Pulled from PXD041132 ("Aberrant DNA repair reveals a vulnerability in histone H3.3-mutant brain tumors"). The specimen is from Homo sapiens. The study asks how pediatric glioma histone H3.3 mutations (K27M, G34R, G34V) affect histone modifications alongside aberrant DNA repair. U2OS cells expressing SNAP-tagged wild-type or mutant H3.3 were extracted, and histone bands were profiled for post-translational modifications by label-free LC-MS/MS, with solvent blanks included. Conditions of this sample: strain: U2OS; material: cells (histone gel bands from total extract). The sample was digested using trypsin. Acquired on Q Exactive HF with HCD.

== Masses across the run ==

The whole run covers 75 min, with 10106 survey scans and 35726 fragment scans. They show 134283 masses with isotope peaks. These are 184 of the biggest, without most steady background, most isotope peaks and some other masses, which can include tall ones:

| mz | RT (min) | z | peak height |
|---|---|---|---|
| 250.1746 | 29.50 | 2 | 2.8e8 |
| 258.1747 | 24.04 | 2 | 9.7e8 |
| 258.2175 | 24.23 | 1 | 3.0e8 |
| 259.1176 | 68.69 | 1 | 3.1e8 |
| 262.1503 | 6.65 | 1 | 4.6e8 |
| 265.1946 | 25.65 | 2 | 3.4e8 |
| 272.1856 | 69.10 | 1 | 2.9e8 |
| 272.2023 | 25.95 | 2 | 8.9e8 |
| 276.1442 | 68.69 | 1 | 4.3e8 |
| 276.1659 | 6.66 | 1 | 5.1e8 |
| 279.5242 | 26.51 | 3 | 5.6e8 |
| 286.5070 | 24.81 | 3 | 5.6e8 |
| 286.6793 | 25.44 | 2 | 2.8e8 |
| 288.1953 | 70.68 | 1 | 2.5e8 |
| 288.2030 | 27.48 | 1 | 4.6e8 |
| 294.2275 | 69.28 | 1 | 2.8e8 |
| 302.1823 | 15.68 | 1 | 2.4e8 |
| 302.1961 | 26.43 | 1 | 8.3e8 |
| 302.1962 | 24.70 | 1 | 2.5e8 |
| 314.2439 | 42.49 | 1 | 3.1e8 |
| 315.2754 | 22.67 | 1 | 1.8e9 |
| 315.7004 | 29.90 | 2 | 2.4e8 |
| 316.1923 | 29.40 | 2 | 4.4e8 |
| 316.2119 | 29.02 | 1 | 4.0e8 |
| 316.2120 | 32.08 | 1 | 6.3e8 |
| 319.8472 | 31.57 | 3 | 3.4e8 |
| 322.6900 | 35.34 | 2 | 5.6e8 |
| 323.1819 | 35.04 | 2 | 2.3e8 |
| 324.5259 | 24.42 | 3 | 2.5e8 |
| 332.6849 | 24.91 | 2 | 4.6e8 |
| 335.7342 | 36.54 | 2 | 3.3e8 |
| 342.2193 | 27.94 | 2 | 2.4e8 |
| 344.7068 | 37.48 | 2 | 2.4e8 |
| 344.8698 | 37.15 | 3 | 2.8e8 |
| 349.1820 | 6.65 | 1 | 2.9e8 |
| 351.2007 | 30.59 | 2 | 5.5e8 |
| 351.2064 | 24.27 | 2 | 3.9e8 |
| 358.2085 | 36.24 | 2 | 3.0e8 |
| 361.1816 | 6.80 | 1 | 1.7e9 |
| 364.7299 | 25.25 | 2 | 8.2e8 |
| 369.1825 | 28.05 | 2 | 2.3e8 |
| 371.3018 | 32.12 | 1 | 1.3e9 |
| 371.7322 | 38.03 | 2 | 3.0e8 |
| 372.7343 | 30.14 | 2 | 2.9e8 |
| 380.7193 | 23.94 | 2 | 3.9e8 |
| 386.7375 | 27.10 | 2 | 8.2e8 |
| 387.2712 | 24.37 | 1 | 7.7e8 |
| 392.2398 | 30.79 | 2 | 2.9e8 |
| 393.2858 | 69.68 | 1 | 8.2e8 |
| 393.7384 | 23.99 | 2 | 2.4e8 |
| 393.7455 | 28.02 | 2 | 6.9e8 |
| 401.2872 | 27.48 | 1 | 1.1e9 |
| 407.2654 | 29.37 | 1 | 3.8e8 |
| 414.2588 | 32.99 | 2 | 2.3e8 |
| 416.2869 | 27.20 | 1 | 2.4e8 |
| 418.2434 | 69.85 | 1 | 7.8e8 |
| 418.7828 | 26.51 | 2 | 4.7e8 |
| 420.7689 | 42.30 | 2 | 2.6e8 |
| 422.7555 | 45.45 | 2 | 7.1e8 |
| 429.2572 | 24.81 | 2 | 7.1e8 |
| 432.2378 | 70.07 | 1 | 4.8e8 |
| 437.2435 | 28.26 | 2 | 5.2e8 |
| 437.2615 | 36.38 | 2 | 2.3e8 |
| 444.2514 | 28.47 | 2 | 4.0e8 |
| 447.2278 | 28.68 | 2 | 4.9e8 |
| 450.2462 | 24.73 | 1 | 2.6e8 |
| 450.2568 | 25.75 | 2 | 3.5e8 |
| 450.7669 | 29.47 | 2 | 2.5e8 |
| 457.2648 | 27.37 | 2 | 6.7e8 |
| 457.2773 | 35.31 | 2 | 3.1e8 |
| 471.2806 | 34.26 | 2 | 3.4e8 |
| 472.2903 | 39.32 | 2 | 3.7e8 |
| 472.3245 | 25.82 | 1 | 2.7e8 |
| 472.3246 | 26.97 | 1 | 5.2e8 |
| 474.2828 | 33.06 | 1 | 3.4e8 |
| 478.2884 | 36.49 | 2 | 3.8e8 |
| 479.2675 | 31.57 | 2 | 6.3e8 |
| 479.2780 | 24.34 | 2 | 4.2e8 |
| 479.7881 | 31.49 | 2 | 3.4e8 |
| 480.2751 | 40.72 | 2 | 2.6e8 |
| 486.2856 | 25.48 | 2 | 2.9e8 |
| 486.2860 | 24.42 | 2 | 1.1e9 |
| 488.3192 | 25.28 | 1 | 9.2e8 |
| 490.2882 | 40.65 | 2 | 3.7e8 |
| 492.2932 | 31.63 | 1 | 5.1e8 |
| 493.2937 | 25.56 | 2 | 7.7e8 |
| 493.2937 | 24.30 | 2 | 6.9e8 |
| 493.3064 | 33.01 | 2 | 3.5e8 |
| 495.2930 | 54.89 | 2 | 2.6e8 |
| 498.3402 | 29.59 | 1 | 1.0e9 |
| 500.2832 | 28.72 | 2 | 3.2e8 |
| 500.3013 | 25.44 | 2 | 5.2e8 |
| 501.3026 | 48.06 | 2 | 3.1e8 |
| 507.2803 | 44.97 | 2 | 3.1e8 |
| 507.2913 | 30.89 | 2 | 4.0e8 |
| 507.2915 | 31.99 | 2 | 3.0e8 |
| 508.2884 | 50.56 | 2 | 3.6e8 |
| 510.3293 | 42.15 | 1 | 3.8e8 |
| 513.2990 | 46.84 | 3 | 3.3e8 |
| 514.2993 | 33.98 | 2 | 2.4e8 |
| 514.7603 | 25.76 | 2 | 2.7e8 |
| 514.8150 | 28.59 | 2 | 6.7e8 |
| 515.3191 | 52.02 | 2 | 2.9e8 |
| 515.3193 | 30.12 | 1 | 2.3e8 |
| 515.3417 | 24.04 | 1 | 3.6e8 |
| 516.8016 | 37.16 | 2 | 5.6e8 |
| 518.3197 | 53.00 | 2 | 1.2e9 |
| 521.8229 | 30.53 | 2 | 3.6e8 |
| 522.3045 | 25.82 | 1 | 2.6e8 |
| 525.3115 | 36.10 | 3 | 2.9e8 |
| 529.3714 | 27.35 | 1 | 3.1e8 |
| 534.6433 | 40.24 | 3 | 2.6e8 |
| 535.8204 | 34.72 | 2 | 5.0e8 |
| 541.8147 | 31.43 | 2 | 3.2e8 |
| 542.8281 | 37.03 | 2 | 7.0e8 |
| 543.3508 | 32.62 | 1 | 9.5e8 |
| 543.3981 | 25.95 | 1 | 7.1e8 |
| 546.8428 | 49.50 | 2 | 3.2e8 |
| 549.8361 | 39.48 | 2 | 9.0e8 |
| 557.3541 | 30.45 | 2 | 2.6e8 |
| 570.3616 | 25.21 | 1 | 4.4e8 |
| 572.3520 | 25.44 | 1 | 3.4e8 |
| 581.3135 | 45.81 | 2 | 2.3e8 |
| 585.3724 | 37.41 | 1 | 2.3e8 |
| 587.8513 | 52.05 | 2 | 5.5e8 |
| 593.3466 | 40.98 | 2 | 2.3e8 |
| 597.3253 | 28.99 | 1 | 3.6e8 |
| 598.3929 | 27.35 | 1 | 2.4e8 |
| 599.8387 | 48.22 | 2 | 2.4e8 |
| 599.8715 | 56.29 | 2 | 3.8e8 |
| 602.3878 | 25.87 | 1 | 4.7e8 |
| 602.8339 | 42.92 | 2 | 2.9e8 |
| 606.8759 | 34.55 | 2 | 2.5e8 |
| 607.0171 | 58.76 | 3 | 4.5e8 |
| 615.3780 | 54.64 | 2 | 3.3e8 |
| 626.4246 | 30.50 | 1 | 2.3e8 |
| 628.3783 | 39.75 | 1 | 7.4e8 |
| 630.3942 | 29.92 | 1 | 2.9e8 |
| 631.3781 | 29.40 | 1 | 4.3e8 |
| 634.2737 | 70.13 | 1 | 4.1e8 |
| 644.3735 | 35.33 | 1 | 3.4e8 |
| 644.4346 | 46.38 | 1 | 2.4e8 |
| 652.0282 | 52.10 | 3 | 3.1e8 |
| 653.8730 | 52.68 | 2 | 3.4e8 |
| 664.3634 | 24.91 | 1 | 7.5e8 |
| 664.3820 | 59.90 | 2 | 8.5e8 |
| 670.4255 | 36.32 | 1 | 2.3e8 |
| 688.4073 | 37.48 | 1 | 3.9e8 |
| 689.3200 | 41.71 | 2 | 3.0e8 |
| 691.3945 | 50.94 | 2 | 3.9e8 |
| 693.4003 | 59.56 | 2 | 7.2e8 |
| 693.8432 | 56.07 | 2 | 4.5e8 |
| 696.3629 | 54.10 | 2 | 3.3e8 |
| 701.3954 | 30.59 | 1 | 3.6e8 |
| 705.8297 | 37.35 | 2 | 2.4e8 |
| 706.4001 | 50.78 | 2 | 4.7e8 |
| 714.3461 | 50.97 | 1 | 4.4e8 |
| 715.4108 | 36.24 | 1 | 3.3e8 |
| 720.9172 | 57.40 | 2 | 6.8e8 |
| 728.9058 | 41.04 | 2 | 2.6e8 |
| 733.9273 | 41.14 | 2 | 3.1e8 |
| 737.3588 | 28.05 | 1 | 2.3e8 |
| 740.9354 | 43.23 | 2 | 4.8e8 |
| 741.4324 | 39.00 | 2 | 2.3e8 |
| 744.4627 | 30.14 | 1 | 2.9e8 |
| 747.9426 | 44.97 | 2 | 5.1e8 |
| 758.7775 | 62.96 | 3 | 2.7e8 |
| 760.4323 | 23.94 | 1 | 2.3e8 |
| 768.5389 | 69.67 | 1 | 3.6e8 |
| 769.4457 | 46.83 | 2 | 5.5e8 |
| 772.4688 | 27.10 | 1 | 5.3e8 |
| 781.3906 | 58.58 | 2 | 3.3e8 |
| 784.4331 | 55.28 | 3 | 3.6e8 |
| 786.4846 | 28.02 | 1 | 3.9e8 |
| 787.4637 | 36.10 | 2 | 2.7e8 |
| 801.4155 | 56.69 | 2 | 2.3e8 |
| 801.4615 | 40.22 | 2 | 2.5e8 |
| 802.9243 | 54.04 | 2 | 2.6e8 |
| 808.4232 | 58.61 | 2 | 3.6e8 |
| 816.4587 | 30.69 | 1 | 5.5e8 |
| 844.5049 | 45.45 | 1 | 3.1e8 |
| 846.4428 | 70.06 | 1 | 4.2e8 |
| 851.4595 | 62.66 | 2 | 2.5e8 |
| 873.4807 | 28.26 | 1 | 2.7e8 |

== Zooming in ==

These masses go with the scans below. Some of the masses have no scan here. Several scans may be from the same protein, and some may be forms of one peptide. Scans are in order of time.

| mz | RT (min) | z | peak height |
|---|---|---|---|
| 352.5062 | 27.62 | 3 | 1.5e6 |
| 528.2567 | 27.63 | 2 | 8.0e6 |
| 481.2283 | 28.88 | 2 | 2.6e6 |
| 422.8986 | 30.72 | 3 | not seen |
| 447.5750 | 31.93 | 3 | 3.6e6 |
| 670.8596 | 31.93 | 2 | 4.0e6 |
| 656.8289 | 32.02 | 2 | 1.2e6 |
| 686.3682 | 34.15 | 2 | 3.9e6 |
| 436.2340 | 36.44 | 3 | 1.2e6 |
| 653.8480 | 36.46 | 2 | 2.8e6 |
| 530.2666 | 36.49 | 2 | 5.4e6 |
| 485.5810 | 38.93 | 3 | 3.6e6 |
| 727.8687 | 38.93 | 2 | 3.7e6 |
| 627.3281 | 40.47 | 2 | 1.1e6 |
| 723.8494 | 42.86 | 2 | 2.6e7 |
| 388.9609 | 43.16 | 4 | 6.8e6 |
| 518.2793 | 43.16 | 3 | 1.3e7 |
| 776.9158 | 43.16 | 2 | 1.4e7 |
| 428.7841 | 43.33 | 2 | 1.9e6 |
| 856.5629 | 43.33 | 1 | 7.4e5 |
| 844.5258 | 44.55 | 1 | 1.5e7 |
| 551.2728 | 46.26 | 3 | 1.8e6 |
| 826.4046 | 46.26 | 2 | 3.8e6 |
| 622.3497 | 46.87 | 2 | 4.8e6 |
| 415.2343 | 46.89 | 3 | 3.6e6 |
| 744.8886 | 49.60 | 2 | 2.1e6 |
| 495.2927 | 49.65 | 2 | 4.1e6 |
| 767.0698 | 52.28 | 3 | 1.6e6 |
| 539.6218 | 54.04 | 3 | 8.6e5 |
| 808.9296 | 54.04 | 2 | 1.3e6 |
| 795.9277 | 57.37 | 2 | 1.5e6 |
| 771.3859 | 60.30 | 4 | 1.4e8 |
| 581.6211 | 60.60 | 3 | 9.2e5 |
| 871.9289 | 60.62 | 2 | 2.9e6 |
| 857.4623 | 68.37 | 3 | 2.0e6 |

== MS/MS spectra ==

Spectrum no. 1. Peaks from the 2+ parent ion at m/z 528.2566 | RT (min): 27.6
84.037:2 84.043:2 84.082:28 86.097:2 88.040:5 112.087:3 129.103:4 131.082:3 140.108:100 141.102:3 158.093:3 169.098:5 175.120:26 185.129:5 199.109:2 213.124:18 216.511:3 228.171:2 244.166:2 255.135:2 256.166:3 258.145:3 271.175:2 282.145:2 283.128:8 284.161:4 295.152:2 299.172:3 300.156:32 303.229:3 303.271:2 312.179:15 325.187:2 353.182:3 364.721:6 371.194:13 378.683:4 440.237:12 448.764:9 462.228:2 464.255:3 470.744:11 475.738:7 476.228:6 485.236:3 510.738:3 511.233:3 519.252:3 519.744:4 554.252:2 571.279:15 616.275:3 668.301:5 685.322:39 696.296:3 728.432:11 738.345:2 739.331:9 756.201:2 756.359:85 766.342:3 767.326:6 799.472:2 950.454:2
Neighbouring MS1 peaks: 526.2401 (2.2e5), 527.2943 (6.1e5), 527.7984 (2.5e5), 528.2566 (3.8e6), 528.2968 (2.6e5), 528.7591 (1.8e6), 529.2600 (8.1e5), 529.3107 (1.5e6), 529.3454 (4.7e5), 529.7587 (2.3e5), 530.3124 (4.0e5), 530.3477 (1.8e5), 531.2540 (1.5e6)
Suggested sequence: DK[Propionyl]ANMQHR
Certainty: 90%
From: Heterogeneous nuclear ribonucleoprotein H (HNRNPH1, P31943) (or a close relative)
Marked peaks:
a1	88.040
immonium R-NH3	112.087
y1-NH3	158.093
y1	175.120
int(K[Propionyl]A-CO)	228.171
int(K[Propionyl]A)	256.166
b2-H2O	282.145
b2-NH3	283.128
y2-NH3	295.152
b2	300.156
y2	312.179
b3-H2O	353.182
b3	371.194
y6²⁺	378.683
y3	440.237
y7-NH3²⁺	462.228
y7²⁺	470.744
b4	485.236
p-H2O²⁺	519.252
p-NH3²⁺	519.744
y4-NH3	554.252
y4	571.279
b5	616.275
y5-NH3	668.301
y5	685.322
y6-NH3	739.331
y6	756.359

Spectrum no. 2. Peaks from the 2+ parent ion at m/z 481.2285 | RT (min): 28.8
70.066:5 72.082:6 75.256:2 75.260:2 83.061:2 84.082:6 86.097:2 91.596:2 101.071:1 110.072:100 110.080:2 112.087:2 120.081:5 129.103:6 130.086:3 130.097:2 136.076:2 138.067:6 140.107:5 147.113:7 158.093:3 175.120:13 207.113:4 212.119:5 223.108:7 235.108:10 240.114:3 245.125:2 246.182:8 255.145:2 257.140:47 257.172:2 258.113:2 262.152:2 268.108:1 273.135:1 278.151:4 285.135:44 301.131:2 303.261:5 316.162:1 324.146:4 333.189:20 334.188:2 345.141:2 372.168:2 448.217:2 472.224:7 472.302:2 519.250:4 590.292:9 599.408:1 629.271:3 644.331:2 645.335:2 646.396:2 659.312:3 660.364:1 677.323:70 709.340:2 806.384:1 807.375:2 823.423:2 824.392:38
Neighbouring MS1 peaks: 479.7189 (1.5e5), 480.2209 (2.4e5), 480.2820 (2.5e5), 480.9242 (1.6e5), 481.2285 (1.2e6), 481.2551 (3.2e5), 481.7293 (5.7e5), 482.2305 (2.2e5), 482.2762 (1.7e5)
Suggested sequence: HFSAADASR
Certainty: 99%
From: Ubiquitin-like protein 4A (UBL4A, P11441)
Marked peaks:
immonium H	110.072
immonium R-NH3	112.087
immonium F	120.081
y1-NH3	158.093
y1	175.120
int(FS-CO)	207.113
int(FS)	235.108
y2-NH3	245.125
a2	257.140
y2	262.152
b2	285.135
y3-NH3	316.162
y3	333.189
int(SAAD)	345.141
b3	372.168
y4	448.217
p-H2O²⁺	472.224
y5	519.250
y6	590.292
b6	629.271
y7-H2O	659.312
y7	677.323
y8-H2O	806.384
y8	824.392

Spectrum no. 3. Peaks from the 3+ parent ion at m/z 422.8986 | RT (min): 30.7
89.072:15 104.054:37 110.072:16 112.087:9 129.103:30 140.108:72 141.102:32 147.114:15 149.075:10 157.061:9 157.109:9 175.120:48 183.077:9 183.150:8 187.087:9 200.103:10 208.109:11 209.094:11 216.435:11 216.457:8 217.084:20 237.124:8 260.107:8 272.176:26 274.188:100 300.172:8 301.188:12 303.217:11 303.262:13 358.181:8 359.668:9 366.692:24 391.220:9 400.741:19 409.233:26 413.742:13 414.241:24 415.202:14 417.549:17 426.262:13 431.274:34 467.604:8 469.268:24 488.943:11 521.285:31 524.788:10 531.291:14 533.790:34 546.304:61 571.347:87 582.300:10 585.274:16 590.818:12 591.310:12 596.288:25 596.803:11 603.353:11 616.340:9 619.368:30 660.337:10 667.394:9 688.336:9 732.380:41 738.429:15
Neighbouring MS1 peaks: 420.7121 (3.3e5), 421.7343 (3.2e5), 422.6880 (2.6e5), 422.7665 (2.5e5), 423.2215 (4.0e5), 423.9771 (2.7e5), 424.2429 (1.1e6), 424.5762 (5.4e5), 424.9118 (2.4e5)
Suggested sequence: AQSELAAHQK[Propionyl]K
Certainty: 40%
Not ruled out: anything else (60%)
From: Proteasome subunit alpha type-1 (PSMA1, P25786), if the peptide is right
Marked peaks:
immonium H	110.072
y1-H2O	129.103
y1	147.114
b2-NH3	183.077
b2	200.103
y7²⁺	426.262
b6-H2O	582.300
y5	667.394
y6	738.429

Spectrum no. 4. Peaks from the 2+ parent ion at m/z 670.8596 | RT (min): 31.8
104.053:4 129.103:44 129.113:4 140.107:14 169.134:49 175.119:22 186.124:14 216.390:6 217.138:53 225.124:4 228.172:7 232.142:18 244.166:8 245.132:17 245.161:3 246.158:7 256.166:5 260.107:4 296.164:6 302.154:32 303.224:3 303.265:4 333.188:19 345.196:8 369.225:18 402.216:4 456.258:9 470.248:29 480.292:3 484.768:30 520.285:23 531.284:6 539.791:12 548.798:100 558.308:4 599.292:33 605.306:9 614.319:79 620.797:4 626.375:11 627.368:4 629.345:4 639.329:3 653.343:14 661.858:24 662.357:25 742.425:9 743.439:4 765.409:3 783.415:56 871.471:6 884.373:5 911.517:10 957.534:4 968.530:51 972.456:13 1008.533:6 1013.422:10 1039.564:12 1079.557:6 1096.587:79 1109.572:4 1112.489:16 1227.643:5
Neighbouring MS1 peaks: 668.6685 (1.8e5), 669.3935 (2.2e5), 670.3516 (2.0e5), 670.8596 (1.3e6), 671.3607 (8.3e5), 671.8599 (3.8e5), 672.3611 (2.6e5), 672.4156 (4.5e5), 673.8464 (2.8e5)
Suggested sequence: LMGAGKK[Propionyl]EHTGR
Certainty: 90%
From: Small acidic protein (SMAP, O00193)
Marked peaks:
immonium M	104.053
immonium R	129.113
y1	175.119
int(GK)	186.124
a2	217.138
y2	232.142
b2	245.132
int(MGA)	260.107
b3	302.154
y3	333.188
y7²⁺	456.258
y4	470.248
y8²⁺	484.768
y9²⁺	520.285
y10-H2O²⁺	539.791
y10²⁺	548.798
b6	558.308
y5	599.292
y11²⁺	614.319
p-H2O²⁺	661.858
p-H2O²⁺ M+1	662.357
b7	742.425
y6-H2O	765.409
y6	783.415
b8	871.471
y8	968.530
b9	1008.533
y9	1039.564
y10-NH3	1079.557
y10	1096.587
b10	1109.572

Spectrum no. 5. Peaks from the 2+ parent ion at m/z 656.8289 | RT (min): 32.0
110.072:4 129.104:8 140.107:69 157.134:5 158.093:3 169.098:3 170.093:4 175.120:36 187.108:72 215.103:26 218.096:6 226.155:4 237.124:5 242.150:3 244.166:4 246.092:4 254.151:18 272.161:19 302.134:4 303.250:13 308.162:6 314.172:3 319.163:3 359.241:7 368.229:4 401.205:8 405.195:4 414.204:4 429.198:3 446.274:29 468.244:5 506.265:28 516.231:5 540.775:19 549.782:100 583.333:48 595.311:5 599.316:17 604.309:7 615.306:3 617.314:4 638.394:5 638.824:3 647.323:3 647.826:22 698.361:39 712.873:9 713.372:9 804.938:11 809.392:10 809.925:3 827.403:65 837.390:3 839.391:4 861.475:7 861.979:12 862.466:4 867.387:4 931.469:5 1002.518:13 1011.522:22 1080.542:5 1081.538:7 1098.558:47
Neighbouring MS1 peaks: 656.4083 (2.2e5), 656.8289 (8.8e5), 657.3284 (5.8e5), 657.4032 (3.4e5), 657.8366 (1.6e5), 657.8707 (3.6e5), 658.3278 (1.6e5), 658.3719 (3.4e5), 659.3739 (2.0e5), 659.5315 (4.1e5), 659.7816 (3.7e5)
Suggested sequence: DVSK[Propionyl]EDHSK[Propionyl]R
Certainty: 90%
From: Caspase-3 (CASP3, P42574)
Marked peaks:
immonium H	110.072
y1-NH3	158.093
y1	175.120
a2	187.108
b2	215.103
int(SK[Propionyl]-CO)	244.166
int(SK[Propionyl]-H2O)	254.151
int(SK[Propionyl])	272.161
b3	302.134
int(K[Propionyl]E)	314.172
y2	359.241
int(SK[Propionyl]E)	401.205
y6-H2O²⁺	405.195
y6²⁺	414.204
int(K[Propionyl]ED)	429.198
y3	446.274
b4-H2O	468.244
y7²⁺	506.265
int(SK[Propionyl]ED)	516.231
y8-H2O²⁺	540.775
y8²⁺	549.782
y4	583.333
y9²⁺	599.316
b5	615.306
p-H2O²⁺	647.826
y5	698.361
y6-H2O	809.392
y6	827.403
a7	839.391
b7	867.387
y7	1011.522
y8-H2O	1080.542
y8-NH3	1081.538
y8	1098.558

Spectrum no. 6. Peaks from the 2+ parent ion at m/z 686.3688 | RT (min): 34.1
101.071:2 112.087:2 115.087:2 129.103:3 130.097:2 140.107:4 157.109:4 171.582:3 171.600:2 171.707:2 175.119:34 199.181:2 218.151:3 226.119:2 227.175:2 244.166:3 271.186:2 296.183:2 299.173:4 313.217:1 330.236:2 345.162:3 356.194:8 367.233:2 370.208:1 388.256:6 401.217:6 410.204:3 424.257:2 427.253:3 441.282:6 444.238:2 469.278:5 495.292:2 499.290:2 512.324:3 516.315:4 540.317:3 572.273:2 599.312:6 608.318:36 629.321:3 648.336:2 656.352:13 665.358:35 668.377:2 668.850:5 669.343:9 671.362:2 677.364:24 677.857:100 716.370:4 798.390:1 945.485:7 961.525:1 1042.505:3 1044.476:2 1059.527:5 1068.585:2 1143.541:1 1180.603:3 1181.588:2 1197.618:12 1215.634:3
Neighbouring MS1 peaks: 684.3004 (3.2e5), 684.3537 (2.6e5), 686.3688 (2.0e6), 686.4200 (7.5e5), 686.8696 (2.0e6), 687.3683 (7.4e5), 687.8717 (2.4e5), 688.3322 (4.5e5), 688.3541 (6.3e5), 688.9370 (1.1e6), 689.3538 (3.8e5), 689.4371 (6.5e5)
Suggested sequence: RRNPAGSVVMER
Certainty: 99%
From: Pyridoxal kinase (PDXK, O00764)
Marked peaks:
immonium R-NH3	112.087
y1-H2O	157.109
y1	175.119
int(PAG)	226.119
b2-NH3	296.183
b3	427.253
b11²⁺	599.312
y11²⁺	608.318
p-H2O²⁺	677.364
p-NH3²⁺	677.857
y9	945.485
y10-NH3	1042.505
y10	1059.527
b10	1068.585
b11-NH3	1180.603
b11	1197.618
y11	1215.634

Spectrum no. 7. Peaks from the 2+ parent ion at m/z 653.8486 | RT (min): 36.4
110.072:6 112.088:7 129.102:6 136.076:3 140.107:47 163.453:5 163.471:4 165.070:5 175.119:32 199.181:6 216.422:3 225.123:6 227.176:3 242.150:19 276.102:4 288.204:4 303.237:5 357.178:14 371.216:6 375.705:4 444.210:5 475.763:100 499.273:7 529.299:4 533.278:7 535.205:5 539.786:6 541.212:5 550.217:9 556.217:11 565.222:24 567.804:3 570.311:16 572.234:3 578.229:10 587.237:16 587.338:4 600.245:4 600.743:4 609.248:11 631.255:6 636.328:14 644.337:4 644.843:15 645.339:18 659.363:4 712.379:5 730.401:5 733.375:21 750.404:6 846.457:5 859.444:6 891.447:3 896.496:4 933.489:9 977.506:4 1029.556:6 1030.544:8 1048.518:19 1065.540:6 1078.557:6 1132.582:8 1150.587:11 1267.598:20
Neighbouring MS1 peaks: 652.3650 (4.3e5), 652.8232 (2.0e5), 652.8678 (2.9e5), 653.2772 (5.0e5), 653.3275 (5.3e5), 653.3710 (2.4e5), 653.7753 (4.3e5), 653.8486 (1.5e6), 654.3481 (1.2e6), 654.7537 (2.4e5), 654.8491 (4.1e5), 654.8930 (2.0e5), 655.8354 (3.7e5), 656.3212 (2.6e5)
Suggested sequence: GK[Propionyl]DSLYAQGRR
Certainty: 90%
From: Ribosomal protein eL42-like (RPL36AL, Q969Q0)
Marked peaks:
immonium R-NH3	112.088
immonium Y	136.076
y1	175.119
b2-NH3	225.123
b2	242.150
b3	357.178
y3-NH3	371.216
y6²⁺	375.705
b4	444.210
y8²⁺	475.763
y4-NH3	499.273
y9²⁺	533.278
y5-NH3	570.311
y5	587.338
p-H2O²⁺	644.843
p-NH3²⁺	645.339
y6-NH3	733.375
y6	750.404
y7-NH3	846.457
y8-NH3	933.489
y9-NH3	1048.518
y9	1065.540
b10	1132.582

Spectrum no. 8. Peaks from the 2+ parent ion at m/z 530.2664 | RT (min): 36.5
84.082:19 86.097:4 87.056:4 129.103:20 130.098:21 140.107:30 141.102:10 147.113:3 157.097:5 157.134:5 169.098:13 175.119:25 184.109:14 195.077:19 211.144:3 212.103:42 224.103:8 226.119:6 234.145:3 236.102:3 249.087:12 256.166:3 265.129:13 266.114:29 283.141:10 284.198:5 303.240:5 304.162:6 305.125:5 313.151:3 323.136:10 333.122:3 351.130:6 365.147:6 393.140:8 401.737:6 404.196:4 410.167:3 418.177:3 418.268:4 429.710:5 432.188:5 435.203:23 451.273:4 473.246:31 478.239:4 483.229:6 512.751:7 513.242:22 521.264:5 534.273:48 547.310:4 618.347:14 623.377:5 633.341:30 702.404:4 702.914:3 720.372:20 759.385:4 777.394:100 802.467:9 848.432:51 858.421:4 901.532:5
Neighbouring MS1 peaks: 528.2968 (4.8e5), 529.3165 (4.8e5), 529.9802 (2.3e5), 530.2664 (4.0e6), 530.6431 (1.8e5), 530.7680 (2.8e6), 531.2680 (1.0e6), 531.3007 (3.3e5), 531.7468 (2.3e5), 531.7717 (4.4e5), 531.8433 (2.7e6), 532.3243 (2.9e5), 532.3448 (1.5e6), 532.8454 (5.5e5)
Suggested sequence: NPAGSVVMER
Certainty: 99%
From: Pyridoxal kinase (PDXK, O00764)
Marked peaks:
a1	87.056
int(PA-CO)	141.102
int(PA)	169.098
y1	175.119
a2	184.109
b2-NH3	195.077
b2	212.103
int(PAG)	226.119
b3-H2O	265.129
b3-NH3	266.114
b3	283.141
y2	304.162
int(PAGS)	313.151
b4-NH3	323.136
b5-NH3	410.167
y3-NH3	418.177
y3	435.203
y9²⁺	473.246
p-H2O²⁺	521.264
y4	534.273
y5	633.341
y6	720.372
y7-H2O	759.385
y7	777.394
y8	848.432

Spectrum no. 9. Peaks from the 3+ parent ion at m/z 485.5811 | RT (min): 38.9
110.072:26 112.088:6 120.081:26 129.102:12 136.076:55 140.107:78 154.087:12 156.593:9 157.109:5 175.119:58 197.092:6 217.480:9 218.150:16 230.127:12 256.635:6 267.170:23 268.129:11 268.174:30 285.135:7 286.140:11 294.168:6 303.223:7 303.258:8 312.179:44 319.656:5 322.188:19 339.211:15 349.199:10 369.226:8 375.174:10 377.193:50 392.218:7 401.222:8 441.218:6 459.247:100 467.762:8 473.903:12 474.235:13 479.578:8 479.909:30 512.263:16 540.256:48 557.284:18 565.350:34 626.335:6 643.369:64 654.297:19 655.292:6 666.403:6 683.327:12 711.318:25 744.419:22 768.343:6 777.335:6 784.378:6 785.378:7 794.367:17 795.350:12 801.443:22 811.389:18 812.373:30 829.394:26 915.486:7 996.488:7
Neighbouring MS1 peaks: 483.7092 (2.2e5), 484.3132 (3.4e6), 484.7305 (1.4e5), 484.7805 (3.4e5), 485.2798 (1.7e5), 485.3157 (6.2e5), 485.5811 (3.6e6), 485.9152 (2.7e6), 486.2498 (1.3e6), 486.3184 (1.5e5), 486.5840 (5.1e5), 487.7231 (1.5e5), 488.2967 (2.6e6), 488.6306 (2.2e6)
Suggested sequence: RGYYNGTK[Propionyl]FHR
Certainty: 90%
From: Peptidyl-prolyl cis-trans isomerase-like 1 (PPIL1, Q9Y3C6)
Marked peaks:
immonium H	110.072
immonium R-NH3	112.088
immonium F	120.081
immonium Y	136.076
y2²⁺	156.593
y1-H2O	157.109
y1	175.119
y3²⁺	230.127
int(FH)	285.135
y2-H2O	294.168
y2	312.179
y4²⁺	322.188
a3	349.199
b3	377.193
y6-H2O²⁺	392.218
y6²⁺	401.222
y3	459.247
p-H2O³⁺	479.578
p-NH3³⁺	479.909
a4	512.263
b4	540.256
y4-NH3	626.335
y4	643.369
b5	654.297
a6	683.327
b6	711.318
y5	744.419
a7	784.378
b7-H2O	794.367
b7-NH3	795.350
y6	801.443
b7	812.373
y7	915.486
b8	996.488

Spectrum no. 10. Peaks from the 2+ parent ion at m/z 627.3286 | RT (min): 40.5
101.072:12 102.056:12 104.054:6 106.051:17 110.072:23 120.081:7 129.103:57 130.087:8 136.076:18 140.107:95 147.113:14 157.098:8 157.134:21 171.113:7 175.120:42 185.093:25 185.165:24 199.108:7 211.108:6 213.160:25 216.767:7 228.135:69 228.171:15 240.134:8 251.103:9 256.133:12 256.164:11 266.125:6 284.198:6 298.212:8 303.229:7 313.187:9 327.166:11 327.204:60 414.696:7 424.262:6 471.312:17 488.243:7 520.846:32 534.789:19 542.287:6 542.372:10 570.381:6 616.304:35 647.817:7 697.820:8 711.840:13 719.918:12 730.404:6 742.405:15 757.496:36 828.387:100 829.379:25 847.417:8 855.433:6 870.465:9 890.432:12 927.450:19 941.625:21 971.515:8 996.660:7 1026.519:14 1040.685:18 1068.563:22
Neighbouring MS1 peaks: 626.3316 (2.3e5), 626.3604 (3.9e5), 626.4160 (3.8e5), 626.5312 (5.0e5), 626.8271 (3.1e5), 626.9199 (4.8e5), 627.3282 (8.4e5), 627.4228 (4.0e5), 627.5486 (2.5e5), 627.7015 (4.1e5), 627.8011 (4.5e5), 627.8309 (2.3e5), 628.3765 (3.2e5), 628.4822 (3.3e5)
Suggested sequence: INVVPDQPSER
Certainty: 99%
From: UPF0415 protein C7orf25 (C7orf25, Q9BPX7)
Marked peaks:
immonium Q	101.072
immonium E	102.056
y1	175.120
b2-NH3	211.108
b2	228.135
int(NVV)	313.187
b3	327.204
y7²⁺	414.696
y4	488.243
y5	616.304
y7	828.387
y8	927.450
y9	1026.519

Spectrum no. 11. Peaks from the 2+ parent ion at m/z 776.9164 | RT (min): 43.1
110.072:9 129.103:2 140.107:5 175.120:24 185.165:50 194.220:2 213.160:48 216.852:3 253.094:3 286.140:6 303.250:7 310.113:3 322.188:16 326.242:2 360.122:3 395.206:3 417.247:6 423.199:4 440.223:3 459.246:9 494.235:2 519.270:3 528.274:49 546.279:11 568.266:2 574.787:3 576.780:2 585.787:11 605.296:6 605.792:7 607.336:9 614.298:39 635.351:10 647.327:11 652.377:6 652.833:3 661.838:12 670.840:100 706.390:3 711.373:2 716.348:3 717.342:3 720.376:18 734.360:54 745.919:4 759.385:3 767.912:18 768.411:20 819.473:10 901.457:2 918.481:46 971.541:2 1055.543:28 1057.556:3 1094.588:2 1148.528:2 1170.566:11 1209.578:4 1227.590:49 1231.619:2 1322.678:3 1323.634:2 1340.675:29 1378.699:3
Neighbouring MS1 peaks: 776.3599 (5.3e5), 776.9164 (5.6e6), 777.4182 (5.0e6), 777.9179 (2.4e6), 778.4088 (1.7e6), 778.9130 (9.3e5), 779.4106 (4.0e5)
Suggested sequence: LVIGDHK[Propionyl]STSHFR
Certainty: 90%
From: Small acidic protein (SMAP, O00193)
Marked peaks:
immonium H	110.072
y1	175.120
a2	185.165
b2	213.160
int(DH)	253.094
int(IGD)	286.140
int(GDH)	310.113
y2	322.188
b3	326.242
int(IGDH)	423.199
y3	459.246
int(GDHK[Propionyl])	494.235
y8-H2O²⁺	519.270
y8²⁺	528.274
y4	546.279
y9-H2O²⁺	576.780
y9²⁺	585.787
y10-H2O²⁺	605.296
y10²⁺	614.298
b6	635.351
y5	647.327
y11-H2O²⁺	661.838
y11²⁺	670.840
y12-H2O²⁺	711.373
y6-H2O	716.348
y12²⁺	720.376
y6	734.360
p-H2O²⁺	767.912
p-H2O²⁺ M+1	768.411
b7	819.473
y7-NH3	901.457
y7	918.481
y8	1055.543
b10	1094.588
y9	1170.566
y10-H2O	1209.578
y10	1227.590
y11	1340.675

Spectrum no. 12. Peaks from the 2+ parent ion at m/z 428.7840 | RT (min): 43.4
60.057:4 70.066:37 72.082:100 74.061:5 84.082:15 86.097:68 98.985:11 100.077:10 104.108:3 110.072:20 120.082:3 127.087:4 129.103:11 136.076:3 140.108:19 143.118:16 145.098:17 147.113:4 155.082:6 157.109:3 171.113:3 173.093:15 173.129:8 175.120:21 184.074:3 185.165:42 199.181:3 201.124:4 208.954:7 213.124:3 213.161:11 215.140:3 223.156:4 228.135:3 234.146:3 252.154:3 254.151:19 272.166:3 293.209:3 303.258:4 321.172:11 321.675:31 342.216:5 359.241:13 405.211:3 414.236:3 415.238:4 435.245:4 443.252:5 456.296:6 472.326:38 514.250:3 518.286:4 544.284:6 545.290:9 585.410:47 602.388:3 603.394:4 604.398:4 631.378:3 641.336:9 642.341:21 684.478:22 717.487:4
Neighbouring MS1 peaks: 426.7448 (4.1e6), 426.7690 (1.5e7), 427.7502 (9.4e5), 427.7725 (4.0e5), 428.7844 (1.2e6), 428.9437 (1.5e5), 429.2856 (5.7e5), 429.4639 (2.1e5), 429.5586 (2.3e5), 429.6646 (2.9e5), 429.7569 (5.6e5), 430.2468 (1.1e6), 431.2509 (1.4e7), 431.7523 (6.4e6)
Suggested sequence: ATVLIK[Propionyl]R
Certainty: 90%
From: UPF0415 protein C7orf25 (C7orf25, Q9BPX7)
Marked peaks:
immonium V	72.082
immonium T	74.061
immonium L/I	86.097
a2	145.098
b2-H2O	155.082
y1-H2O	157.109
b2	173.093
int(TV-CO)	173.129
y1	175.120
int(VL-CO)	185.165
int(TV)	201.124
int(VL)	213.161
b3-H2O	254.151
y4²⁺	293.209
y2-NH3	342.216
y2	359.241
y3	472.326
y4	585.410
y5	684.478

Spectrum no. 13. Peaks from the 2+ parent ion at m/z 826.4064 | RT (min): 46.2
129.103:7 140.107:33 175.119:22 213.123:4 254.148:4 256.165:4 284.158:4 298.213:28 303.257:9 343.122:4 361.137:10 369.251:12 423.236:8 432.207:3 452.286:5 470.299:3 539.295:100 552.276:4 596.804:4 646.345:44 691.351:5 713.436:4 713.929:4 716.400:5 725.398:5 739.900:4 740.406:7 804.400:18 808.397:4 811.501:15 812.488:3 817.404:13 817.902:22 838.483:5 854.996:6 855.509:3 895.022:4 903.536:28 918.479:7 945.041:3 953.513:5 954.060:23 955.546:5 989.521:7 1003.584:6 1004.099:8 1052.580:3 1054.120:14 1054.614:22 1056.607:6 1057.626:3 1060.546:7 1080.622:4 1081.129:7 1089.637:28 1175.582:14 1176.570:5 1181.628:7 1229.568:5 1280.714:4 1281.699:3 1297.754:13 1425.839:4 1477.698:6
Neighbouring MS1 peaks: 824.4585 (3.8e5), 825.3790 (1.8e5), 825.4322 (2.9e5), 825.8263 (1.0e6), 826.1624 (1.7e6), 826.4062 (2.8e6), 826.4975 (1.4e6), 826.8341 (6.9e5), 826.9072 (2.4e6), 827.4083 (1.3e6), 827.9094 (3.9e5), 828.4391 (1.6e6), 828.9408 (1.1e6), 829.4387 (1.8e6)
Suggested sequence: SGTDVDAANLRETFR
Certainty: 90%
From: Caspase-3 (CASP3, P42574)
Marked peaks:
y1	175.119
b4-H2O	343.122
b4	361.137
y3	423.236
y9²⁺	539.295
y4	552.276
y10²⁺	596.804
y11²⁺	646.345
y5-NH3	691.351
p-H2O²⁺	817.404
p-NH3²⁺	817.902
y7-NH3	918.479
y8-NH3	989.521
y10-NH3	1175.582
b12	1229.568
b14	1477.698

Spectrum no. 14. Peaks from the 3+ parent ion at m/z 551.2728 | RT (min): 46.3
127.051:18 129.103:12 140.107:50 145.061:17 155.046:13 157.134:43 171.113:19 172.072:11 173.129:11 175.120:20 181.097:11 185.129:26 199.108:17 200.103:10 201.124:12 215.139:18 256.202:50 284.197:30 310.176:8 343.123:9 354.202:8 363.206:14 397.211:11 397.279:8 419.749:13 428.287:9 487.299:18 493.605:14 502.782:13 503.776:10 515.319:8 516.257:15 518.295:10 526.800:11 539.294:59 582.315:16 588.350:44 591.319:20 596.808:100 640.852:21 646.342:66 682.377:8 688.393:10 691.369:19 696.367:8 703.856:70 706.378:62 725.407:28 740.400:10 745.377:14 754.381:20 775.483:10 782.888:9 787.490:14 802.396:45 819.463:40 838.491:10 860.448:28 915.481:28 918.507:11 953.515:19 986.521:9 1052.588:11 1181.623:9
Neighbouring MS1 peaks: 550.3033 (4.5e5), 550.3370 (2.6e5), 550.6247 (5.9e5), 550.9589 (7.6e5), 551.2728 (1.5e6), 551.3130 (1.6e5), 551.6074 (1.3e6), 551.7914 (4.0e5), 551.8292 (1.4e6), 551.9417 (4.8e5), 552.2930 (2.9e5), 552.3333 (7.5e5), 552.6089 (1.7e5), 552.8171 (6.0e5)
The same neutral mass as scan 13, at another charge and at about the same time. Shared peaks include scan 13's y1, y9²⁺, y10²⁺ and y11²⁺.
Suggested sequence: SGTDVDAANLRETFR
Certainty: 99%
From: Caspase-3 (CASP3, P42574)
Marked peaks:
b2-H2O	127.051
b2	145.061
y1	175.120
b4-H2O	343.123
y8²⁺	503.776
y9²⁺	539.294
y10²⁺	596.808
y11²⁺	646.342
y12²⁺	703.856
y13-H2O²⁺	745.377
y13²⁺	754.381
y14²⁺	782.888

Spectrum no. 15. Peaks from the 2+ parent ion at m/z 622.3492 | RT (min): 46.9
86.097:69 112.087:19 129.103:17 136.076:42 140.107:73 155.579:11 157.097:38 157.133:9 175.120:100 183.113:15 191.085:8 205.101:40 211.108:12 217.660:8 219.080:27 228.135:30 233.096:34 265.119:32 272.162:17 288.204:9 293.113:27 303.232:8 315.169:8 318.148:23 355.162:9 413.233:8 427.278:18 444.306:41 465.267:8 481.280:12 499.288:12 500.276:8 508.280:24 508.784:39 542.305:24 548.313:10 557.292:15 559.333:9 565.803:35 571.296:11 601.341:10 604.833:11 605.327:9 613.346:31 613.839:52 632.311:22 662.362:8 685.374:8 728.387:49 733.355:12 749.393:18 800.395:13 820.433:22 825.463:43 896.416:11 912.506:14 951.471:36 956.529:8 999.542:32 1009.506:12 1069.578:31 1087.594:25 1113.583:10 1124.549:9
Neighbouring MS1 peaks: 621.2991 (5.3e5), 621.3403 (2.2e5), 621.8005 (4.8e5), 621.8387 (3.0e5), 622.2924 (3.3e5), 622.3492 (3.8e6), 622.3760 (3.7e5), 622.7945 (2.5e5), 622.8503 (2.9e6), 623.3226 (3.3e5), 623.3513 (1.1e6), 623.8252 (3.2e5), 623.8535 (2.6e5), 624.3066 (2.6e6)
Suggested sequence: LNSK[Propionyl]WDLRR
Certainty: 90%
From: T-complex protein 1 subunit theta (CCT8, P50990)
Marked peaks:
immonium L/I	86.097
immonium R-NH3	112.087
y1	175.120
b2-NH3	211.108
b2	228.135
int(SK[Propionyl])	272.162
b3	315.169
y3-NH3	427.278
y3	444.306
y6²⁺	465.267
b4-H2O	481.280
b4	499.288
y7-NH3²⁺	500.276
y7²⁺	508.784
y4-NH3	542.305
y8-NH3²⁺	557.292
y4	559.333
y8²⁺	565.803
int(WDLR)	571.296
p-H2O²⁺	613.346
p-NH3²⁺	613.839
b5	685.374
y5-NH3	728.387
b6	800.395
y6-NH3	912.506
y7-NH3	999.542
b8	1069.578
y8-NH3	1113.583

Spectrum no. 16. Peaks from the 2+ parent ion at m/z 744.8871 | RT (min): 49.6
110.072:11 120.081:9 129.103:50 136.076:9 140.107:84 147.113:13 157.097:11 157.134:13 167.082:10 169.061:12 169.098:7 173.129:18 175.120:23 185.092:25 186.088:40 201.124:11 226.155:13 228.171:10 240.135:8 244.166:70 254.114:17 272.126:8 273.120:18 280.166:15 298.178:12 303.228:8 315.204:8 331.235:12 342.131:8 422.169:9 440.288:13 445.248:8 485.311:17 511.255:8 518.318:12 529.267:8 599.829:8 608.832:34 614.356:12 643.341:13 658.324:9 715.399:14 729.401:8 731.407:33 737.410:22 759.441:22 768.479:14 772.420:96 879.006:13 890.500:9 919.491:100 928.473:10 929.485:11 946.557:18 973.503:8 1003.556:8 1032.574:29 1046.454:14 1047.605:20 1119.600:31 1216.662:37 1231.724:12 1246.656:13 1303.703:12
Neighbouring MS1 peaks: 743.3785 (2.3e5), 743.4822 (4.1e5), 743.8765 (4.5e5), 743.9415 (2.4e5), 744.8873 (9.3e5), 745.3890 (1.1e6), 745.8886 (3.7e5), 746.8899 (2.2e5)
Suggested sequence: ANSPSLFGTEGK[Propionyl]PK
Certainty: 90%
From: SH3 domain-containing kinase-binding protein 1 (SH3KBP1, Q96B97)
Marked peaks:
immonium F	120.081
y1-H2O	129.103
y1	147.113
int(SP-CO)	157.097
int(SP-H2O)	167.082
b2-NH3	169.061
int(SL-CO)	173.129
int(SP)	185.092
b2	186.088
int(SL)	201.124
y2-H2O	226.155
y2	244.166
int(SPS-H2O)	254.114
int(SPS)	272.126
b3	273.120
int(PSL-H2O)	280.166
int(PSL)	298.178
int(PSLF)	445.248
y4	485.311
y11-H2O²⁺	599.829
y11²⁺	608.832
y5	614.356
y12-H2O²⁺	643.341
y6	715.399
y7	772.420
y8	919.491
y9	1032.574
y10	1119.600
y11	1216.662
y12	1303.703

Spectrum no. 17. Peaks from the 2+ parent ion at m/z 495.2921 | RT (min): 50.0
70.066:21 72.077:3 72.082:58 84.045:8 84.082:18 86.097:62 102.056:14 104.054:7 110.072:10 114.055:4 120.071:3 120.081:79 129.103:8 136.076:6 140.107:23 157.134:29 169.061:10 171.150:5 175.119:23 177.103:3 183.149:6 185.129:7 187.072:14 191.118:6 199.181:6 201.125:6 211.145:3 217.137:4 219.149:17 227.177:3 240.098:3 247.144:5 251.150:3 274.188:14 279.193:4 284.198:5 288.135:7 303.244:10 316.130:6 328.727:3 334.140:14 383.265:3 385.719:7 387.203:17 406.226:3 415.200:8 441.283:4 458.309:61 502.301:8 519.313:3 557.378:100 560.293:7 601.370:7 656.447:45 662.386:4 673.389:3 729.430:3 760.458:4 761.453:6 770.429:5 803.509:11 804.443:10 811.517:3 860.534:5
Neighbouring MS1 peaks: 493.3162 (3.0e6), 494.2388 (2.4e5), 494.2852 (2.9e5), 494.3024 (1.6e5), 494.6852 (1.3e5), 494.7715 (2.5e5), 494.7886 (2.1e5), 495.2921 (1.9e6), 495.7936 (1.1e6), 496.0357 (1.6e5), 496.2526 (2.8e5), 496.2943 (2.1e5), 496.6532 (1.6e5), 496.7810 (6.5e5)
Suggested sequence: EGFVVK[Propionyl]VR
Certainty: 90%
From: Heterogeneous nuclear ribonucleoprotein H (HNRNPH1, P31943) (or a close relative)
Marked peaks:
immonium V	72.082
immonium E-H2O	84.045
a1	102.056
immonium F	120.081
b2-H2O	169.061
y1	175.119
b2	187.072
int(FV-CO)	219.149
int(FV)	247.144
y2	274.188
y4²⁺	279.193
int(VK[Propionyl])	284.198
b3-H2O	316.130
y5²⁺	328.727
b3	334.140
int(VVK[Propionyl])	383.265
b4-H2O	415.200
y3-NH3	441.283
y3	458.309
y4	557.378
y5	656.447
y6	803.509
y7	860.534

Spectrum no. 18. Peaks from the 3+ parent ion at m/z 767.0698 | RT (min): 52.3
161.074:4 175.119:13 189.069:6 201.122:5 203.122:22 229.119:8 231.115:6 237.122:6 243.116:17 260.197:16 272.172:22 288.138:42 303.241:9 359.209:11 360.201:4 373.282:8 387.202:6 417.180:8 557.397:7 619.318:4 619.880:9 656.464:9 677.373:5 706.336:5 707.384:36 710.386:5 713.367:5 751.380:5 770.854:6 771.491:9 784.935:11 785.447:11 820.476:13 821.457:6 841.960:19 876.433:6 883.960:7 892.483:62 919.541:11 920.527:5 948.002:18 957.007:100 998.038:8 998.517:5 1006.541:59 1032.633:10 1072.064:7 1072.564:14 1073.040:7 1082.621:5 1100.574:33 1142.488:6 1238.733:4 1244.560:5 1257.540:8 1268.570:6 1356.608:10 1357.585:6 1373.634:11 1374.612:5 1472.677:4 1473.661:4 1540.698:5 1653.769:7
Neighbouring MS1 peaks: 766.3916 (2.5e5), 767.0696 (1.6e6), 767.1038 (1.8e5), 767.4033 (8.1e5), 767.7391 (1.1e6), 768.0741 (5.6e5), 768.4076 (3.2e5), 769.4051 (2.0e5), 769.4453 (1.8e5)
Suggested sequence: VGMVETNSQDRPVDDVK[Propionyl]IIK
Certainty: 85%
Not ruled out: anything else (15%)
From: Peptidyl-prolyl cis-trans isomerase-like 1 (PPIL1, Q9Y3C6)
Marked peaks:
int(GM-CO)	161.074
int(GM)	189.069
int(VE-CO)	201.122
int(MV-CO)	203.122
int(VE)	229.119
int(MV)	231.115
y2	260.197
b3	288.138
y3	373.282
b4	387.202
int(GMVE)	417.180
y4	557.397
y10²⁺	619.880
y5	656.464
y6	771.491
y13²⁺	784.935
y14²⁺	841.960
y15-NH3²⁺	883.960
y15²⁺	892.483
y16-H2O²⁺	948.002
y16²⁺	957.007
y17-NH3²⁺	998.038
y17²⁺	1006.541
y18²⁺	1072.064
y18²⁺ M+1	1072.564
y19²⁺	1100.574
y10	1238.733

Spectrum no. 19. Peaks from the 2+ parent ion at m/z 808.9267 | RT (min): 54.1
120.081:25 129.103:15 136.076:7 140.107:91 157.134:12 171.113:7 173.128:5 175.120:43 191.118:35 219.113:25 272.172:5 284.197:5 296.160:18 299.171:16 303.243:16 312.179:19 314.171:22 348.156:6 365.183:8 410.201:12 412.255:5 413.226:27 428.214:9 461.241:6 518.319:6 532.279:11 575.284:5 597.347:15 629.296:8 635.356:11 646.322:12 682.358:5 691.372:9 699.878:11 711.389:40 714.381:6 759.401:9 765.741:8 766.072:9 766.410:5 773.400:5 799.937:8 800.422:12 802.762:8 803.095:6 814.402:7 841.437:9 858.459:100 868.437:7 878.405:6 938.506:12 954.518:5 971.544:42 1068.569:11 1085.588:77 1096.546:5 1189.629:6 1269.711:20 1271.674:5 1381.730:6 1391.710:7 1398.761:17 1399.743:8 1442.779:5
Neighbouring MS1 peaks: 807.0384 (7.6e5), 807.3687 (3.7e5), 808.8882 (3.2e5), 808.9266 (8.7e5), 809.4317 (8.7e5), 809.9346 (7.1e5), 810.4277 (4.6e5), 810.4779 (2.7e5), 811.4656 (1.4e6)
Suggested sequence: AFEK[Propionyl]NIFNK[Propionyl]THR
Certainty: 90%
From: Coatomer subunit zeta-1 (COPZ1, P61923)
Marked peaks:
immonium F	120.081
y1	175.120
a2	191.118
b2	219.113
int(EK[Propionyl]-H2O)	296.160
int(K[Propionyl]N)	299.171
y2	312.179
int(EK[Propionyl])	314.171
b3	348.156
int(EK[Propionyl]N-H2O)	410.201
int(K[Propionyl]NI)	412.255
y3	413.226
int(EK[Propionyl]N)	428.214
int(FEK[Propionyl])	461.241
b4	532.279
int(FEK[Propionyl]N)	575.284
y4	597.347
b5-NH3	629.296
y9²⁺	635.356
b5	646.322
y10-NH3²⁺	691.372
y10²⁺	699.878
y5	711.389
b6	759.401
p-NH3²⁺	800.422
y6-NH3	841.437
y6	858.459
y7-NH3	954.518
y7	971.544
y8-NH3	1068.569
y8	1085.588
y9	1269.711
y10-NH3	1381.730
y10	1398.761

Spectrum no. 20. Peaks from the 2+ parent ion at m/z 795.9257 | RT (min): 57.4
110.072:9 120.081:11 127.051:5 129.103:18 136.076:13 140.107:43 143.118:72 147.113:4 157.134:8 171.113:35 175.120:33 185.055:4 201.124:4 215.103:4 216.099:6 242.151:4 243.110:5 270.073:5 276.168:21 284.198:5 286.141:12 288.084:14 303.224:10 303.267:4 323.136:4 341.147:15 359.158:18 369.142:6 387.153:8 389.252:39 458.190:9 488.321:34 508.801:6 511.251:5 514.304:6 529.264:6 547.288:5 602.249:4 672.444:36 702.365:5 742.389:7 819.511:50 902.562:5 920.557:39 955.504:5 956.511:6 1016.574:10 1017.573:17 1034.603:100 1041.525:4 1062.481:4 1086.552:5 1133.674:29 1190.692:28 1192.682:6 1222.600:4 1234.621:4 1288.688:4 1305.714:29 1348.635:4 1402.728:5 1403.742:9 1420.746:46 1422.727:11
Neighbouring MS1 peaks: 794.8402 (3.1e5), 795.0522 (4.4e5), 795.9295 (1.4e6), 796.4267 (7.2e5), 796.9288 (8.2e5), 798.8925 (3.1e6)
Suggested sequence: AVDDGVNTFK[Propionyl]VLTR
Certainty: 90%
From: T-complex protein 1 subunit theta (CCT8, P50990)
Marked peaks:
immonium F	120.081
a2	143.118
b2	171.113
y1	175.120
int(VD)	215.103
int(NT)	216.099
y2	276.168
int(K[Propionyl]V)	284.198
b3	286.141
int(DDG)	288.084
int(VDDG)	387.153
y3	389.252
b5	458.190
y4	488.321
y8-H2O²⁺	508.801
int(NTFK[Propionyl])	547.288
y5	672.444
y12-NH3²⁺	702.365
y6	819.511
y7	920.557
y8-NH3	1017.573
y8	1034.603
y9	1133.674
y10	1190.692
y11-NH3	1288.688
y11	1305.714
y12-H2O	1402.728
y12-H2O M+1	1403.742
y12	1420.746

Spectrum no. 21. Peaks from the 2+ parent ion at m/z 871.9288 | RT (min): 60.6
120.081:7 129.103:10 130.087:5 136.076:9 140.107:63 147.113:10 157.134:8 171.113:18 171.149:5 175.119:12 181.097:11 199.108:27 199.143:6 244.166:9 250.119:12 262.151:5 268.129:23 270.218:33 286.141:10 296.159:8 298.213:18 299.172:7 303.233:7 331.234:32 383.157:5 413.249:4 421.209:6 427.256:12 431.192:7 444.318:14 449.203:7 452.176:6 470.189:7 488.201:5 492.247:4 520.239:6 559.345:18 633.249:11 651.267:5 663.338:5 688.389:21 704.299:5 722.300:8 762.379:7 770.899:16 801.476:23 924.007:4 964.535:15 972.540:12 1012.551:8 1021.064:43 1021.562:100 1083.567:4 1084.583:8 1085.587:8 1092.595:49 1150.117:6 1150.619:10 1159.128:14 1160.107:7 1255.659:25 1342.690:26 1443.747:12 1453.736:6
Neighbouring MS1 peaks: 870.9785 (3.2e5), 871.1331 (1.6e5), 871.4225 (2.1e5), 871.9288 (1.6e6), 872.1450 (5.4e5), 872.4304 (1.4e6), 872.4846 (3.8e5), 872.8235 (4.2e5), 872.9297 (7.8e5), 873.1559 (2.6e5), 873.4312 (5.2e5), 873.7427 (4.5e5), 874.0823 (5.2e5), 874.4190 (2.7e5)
Suggested sequence: SDPTSYAGYIEDLK[Propionyl]K
Certainty: 90%
From: Sodium/potassium-transporting ATPase subunit beta-3 (ATP1B3, P54709)
Marked peaks:
y1-H2O	129.103
y1-NH3	130.087
immonium Y	136.076
y1	147.113
int(PT-CO)	171.113
int(PT-H2O)	181.097
int(PT)	199.108
int(PTS-H2O)	268.129
int(LK[Propionyl]-CO)	270.218
int(PTS)	286.141
int(LK[Propionyl])	298.213
y2	331.234
b4-H2O	383.157
y3	444.318
int(PTSY)	449.203
b5-H2O	470.189
b5	488.201
int(PTSYA)	520.239
y4	559.345
b6-H2O	633.249
b6	651.267
y11-NH3²⁺	663.338
y5	688.389
b7	722.300
y13-NH3²⁺	762.379
y13²⁺	770.899
y6	801.476
y7	964.535
y8	1021.562
y9	1092.595
y10	1255.659
y11	1342.690
y12	1443.747

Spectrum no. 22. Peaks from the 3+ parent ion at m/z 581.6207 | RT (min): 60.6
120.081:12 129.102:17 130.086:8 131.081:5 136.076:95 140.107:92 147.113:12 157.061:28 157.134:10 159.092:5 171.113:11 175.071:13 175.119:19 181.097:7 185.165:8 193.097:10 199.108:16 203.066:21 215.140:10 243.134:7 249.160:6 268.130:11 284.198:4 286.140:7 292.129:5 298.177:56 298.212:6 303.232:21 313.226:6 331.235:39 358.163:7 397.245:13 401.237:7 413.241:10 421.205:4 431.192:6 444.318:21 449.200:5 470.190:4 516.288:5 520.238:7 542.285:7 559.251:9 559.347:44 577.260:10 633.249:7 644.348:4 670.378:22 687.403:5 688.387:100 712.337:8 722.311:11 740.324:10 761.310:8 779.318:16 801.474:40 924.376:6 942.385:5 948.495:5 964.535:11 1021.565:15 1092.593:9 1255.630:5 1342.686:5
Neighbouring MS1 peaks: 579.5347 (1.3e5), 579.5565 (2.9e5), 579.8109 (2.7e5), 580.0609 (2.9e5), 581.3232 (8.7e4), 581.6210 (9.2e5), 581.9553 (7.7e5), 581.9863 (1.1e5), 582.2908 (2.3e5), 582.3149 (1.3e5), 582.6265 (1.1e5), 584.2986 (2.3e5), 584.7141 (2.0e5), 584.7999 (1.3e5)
The same neutral mass as scan 21, at another charge and at about the same time. Shared peaks include scan 21's y3, y4, y5, y6, y7, y8, y9 and y11.
Suggested sequence: SDPTSYAGYIEDLK[Propionyl]K
Certainty: 90%
From: Sodium/potassium-transporting ATPase subunit beta-3 (ATP1B3, P54709)
Marked peaks:
y1-H2O	129.102
y1-NH3	130.086
immonium Y	136.076
y1	147.113
int(PT-CO)	171.113
a2	175.071
int(PT-H2O)	181.097
int(PT)	199.108
b2	203.066
int(IE-CO)	215.140
int(IE)	243.134
int(PTS-H2O)	268.130
int(PTS)	286.140
int(YAG)	292.129
int(LK[Propionyl])	298.212
y2-H2O	313.226
y2	331.235
int(IED)	358.163
y6²⁺	401.237
int(DLK[Propionyl])	413.241
y3	444.318
int(PTSY)	449.200
b5-H2O	470.190
int(PTSYA)	520.238
int(EDLK[Propionyl])	542.285
y4	559.347
int(PTSYAG)	577.260
b6-H2O	633.249
y5-H2O	670.378
y5	688.387
b7	722.311
b8-H2O	761.310
b8	779.318
y6	801.474
b9-H2O	924.376
b9	942.385
y7	964.535
y8	1021.565
y9	1092.593
y11	1342.686

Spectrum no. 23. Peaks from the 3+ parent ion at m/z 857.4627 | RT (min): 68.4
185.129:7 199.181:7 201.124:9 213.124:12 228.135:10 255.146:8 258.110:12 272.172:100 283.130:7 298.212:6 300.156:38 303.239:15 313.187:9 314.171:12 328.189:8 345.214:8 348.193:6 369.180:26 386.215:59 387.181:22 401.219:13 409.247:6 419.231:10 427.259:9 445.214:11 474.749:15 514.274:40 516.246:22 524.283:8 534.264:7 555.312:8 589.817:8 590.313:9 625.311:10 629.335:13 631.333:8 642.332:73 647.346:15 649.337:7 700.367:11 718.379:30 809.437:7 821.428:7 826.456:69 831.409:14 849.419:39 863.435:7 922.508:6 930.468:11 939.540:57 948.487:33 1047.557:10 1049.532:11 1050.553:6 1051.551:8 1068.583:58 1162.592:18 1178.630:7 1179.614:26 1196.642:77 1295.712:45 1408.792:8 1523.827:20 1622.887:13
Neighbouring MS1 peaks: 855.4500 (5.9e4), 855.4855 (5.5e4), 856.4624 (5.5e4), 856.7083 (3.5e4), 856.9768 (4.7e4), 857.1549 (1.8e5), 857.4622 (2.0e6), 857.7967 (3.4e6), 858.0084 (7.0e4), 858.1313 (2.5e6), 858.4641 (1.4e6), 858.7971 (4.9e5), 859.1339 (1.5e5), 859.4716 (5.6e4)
Suggested sequence: DK[Propionyl]SFLAMVVDIVQELK[Propionyl]QQNPR
Certainty: 90%
From: Pyridoxal kinase (PDXK, O00764)
Marked peaks:
int(LA)	185.129
int(VQ)	228.135
y2-NH3	255.146
int(QE)	258.110
y2	272.172
b2-NH3	283.130
int(LK[Propionyl])	298.212
b2	300.156
int(K[Propionyl]Q)	313.187
int(VVD)	314.171
int(VDI)	328.189
int(SFL)	348.193
b3-H2O	369.180
y3	386.215
int(K[Propionyl]SF-H2O)	401.219
int(ELK[Propionyl]-H2O)	409.247
int(K[Propionyl]SF)	419.231
int(ELK[Propionyl])	427.259
int(MVVD)	445.214
b8²⁺	474.749
y4	514.274
b4-H2O	516.246
b9²⁺	524.283
b4	534.264
int(QELK[Propionyl])	555.312
y9-H2O²⁺	589.817
y9-NH3²⁺	590.313
y5-NH3	625.311
b5-H2O	629.335
y5	642.332
b5	647.346
b6-H2O	700.367
b6	718.379
y6-NH3	809.437
a7	821.428
y6	826.456
b7-H2O	831.409
b7	849.419
y7-NH3	922.508
b8-H2O	930.468
y7	939.540
b8	948.487
b9	1047.557
y8-NH3	1051.551
y8	1068.583
b10	1162.592
y9-H2O	1178.630
y9-NH3	1179.614
y9	1196.642
y10	1295.712
y11	1408.792
y12	1523.827
y13	1622.887

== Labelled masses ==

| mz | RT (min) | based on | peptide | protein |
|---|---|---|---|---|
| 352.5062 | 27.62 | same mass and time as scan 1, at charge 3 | DK[Propionyl]ANMQHR | HNRNPH1 (or a close relative) |
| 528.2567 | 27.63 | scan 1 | DK[Propionyl]ANMQHR | HNRNPH1 (or a close relative) |
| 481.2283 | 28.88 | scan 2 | HFSAADASR | UBL4A |
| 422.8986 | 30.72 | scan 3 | AQSELAAHQK[Propionyl]K (only a guess) | PSMA1, if the peptide is right |
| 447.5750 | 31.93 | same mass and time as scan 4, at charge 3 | LMGAGKK[Propionyl]EHTGR | SMAP |
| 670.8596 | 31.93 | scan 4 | LMGAGKK[Propionyl]EHTGR | SMAP |
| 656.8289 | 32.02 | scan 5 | DVSK[Propionyl]EDHSK[Propionyl]R | CASP3 |
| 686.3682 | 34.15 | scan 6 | RRNPAGSVVMER | PDXK |
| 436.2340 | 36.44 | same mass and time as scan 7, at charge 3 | GK[Propionyl]DSLYAQGRR | RPL36AL |
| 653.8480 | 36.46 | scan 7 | GK[Propionyl]DSLYAQGRR | RPL36AL |
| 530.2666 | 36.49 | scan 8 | NPAGSVVMER | PDXK |
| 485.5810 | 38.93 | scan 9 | RGYYNGTK[Propionyl]FHR | PPIL1 |
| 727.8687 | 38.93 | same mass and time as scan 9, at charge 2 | RGYYNGTK[Propionyl]FHR | PPIL1 |
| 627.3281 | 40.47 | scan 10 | INVVPDQPSER | C7orf25 |
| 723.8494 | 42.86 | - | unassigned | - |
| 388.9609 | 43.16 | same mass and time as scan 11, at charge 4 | LVIGDHK[Propionyl]STSHFR | SMAP |
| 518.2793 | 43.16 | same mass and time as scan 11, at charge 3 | LVIGDHK[Propionyl]STSHFR | SMAP |
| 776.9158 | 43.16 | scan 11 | LVIGDHK[Propionyl]STSHFR | SMAP |
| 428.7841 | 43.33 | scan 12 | ATVLIK[Propionyl]R | C7orf25 |
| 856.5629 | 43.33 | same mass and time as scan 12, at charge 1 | ATVLIK[Propionyl]R | C7orf25 |
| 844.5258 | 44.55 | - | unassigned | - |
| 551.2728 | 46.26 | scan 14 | SGTDVDAANLRETFR | CASP3 |
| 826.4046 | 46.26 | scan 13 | SGTDVDAANLRETFR | CASP3 |
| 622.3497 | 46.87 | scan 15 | LNSK[Propionyl]WDLRR | CCT8 |
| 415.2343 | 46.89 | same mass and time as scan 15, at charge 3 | LNSK[Propionyl]WDLRR | CCT8 |
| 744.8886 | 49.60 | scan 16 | ANSPSLFGTEGK[Propionyl]PK | SH3KBP1 |
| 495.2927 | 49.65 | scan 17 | EGFVVK[Propionyl]VR | HNRNPH1 (or a close relative) |
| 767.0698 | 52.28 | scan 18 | VGMVETNSQDRPVDDVK[Propionyl]IIK | PPIL1 |
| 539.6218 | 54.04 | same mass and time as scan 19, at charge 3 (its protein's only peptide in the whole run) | AFEK[Propionyl]NIFNK[Propionyl]THR | COPZ1 (rests on one peptide) |
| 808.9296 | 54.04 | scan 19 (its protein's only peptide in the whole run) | AFEK[Propionyl]NIFNK[Propionyl]THR | COPZ1 (rests on one peptide) |
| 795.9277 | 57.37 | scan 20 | AVDDGVNTFK[Propionyl]VLTR | CCT8 |
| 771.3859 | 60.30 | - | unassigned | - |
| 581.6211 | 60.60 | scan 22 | SDPTSYAGYIEDLK[Propionyl]K | ATP1B3 |
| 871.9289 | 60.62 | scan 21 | SDPTSYAGYIEDLK[Propionyl]K | ATP1B3 |
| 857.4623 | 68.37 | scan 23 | DK[Propionyl]SFLAMVVDIVQELK[Propionyl]QQNPR | PDXK |

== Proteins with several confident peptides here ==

- Scans 1 and 17: 2 peptides of Heterogeneous nuclear ribonucleoprotein H (HNRNPH1, P31943). These scans cover residues 9-16 and 348-355 of its 449 residues. Each could also come from a close relative.
- Scans 4 and 11: 2 peptides of Small acidic protein (SMAP, O00193). These scans cover residues 44-68 of its 183 residues.
- Scans 5, 13 and 14: 2 peptides of Caspase-3 (CASP3, P42574). These scans cover residues 65-79 and 102-111 of its 277 residues.
- Scans 6, 8 and 23: 3 peptides of Pyridoxal kinase (PDXK, O00764). These scans cover residues 87-107 and 207-218 of its 312 residues.
- Scans 9 and 18: 2 peptides of Peptidyl-prolyl cis-trans isomerase-like 1 (PPIL1, Q9Y3C6). These scans cover residues 45-55 and 142-161 of its 166 residues.
- Scans 10 and 12: 2 peptides of UPF0415 protein C7orf25 (C7orf25, Q9BPX7). These scans cover residues 327-344 of its 421 residues.
- Scans 15 and 20: 2 peptides of T-complex protein 1 subunit theta (CCT8, P50990). These scans cover residues 315-323 and 391-404 of its 548 residues.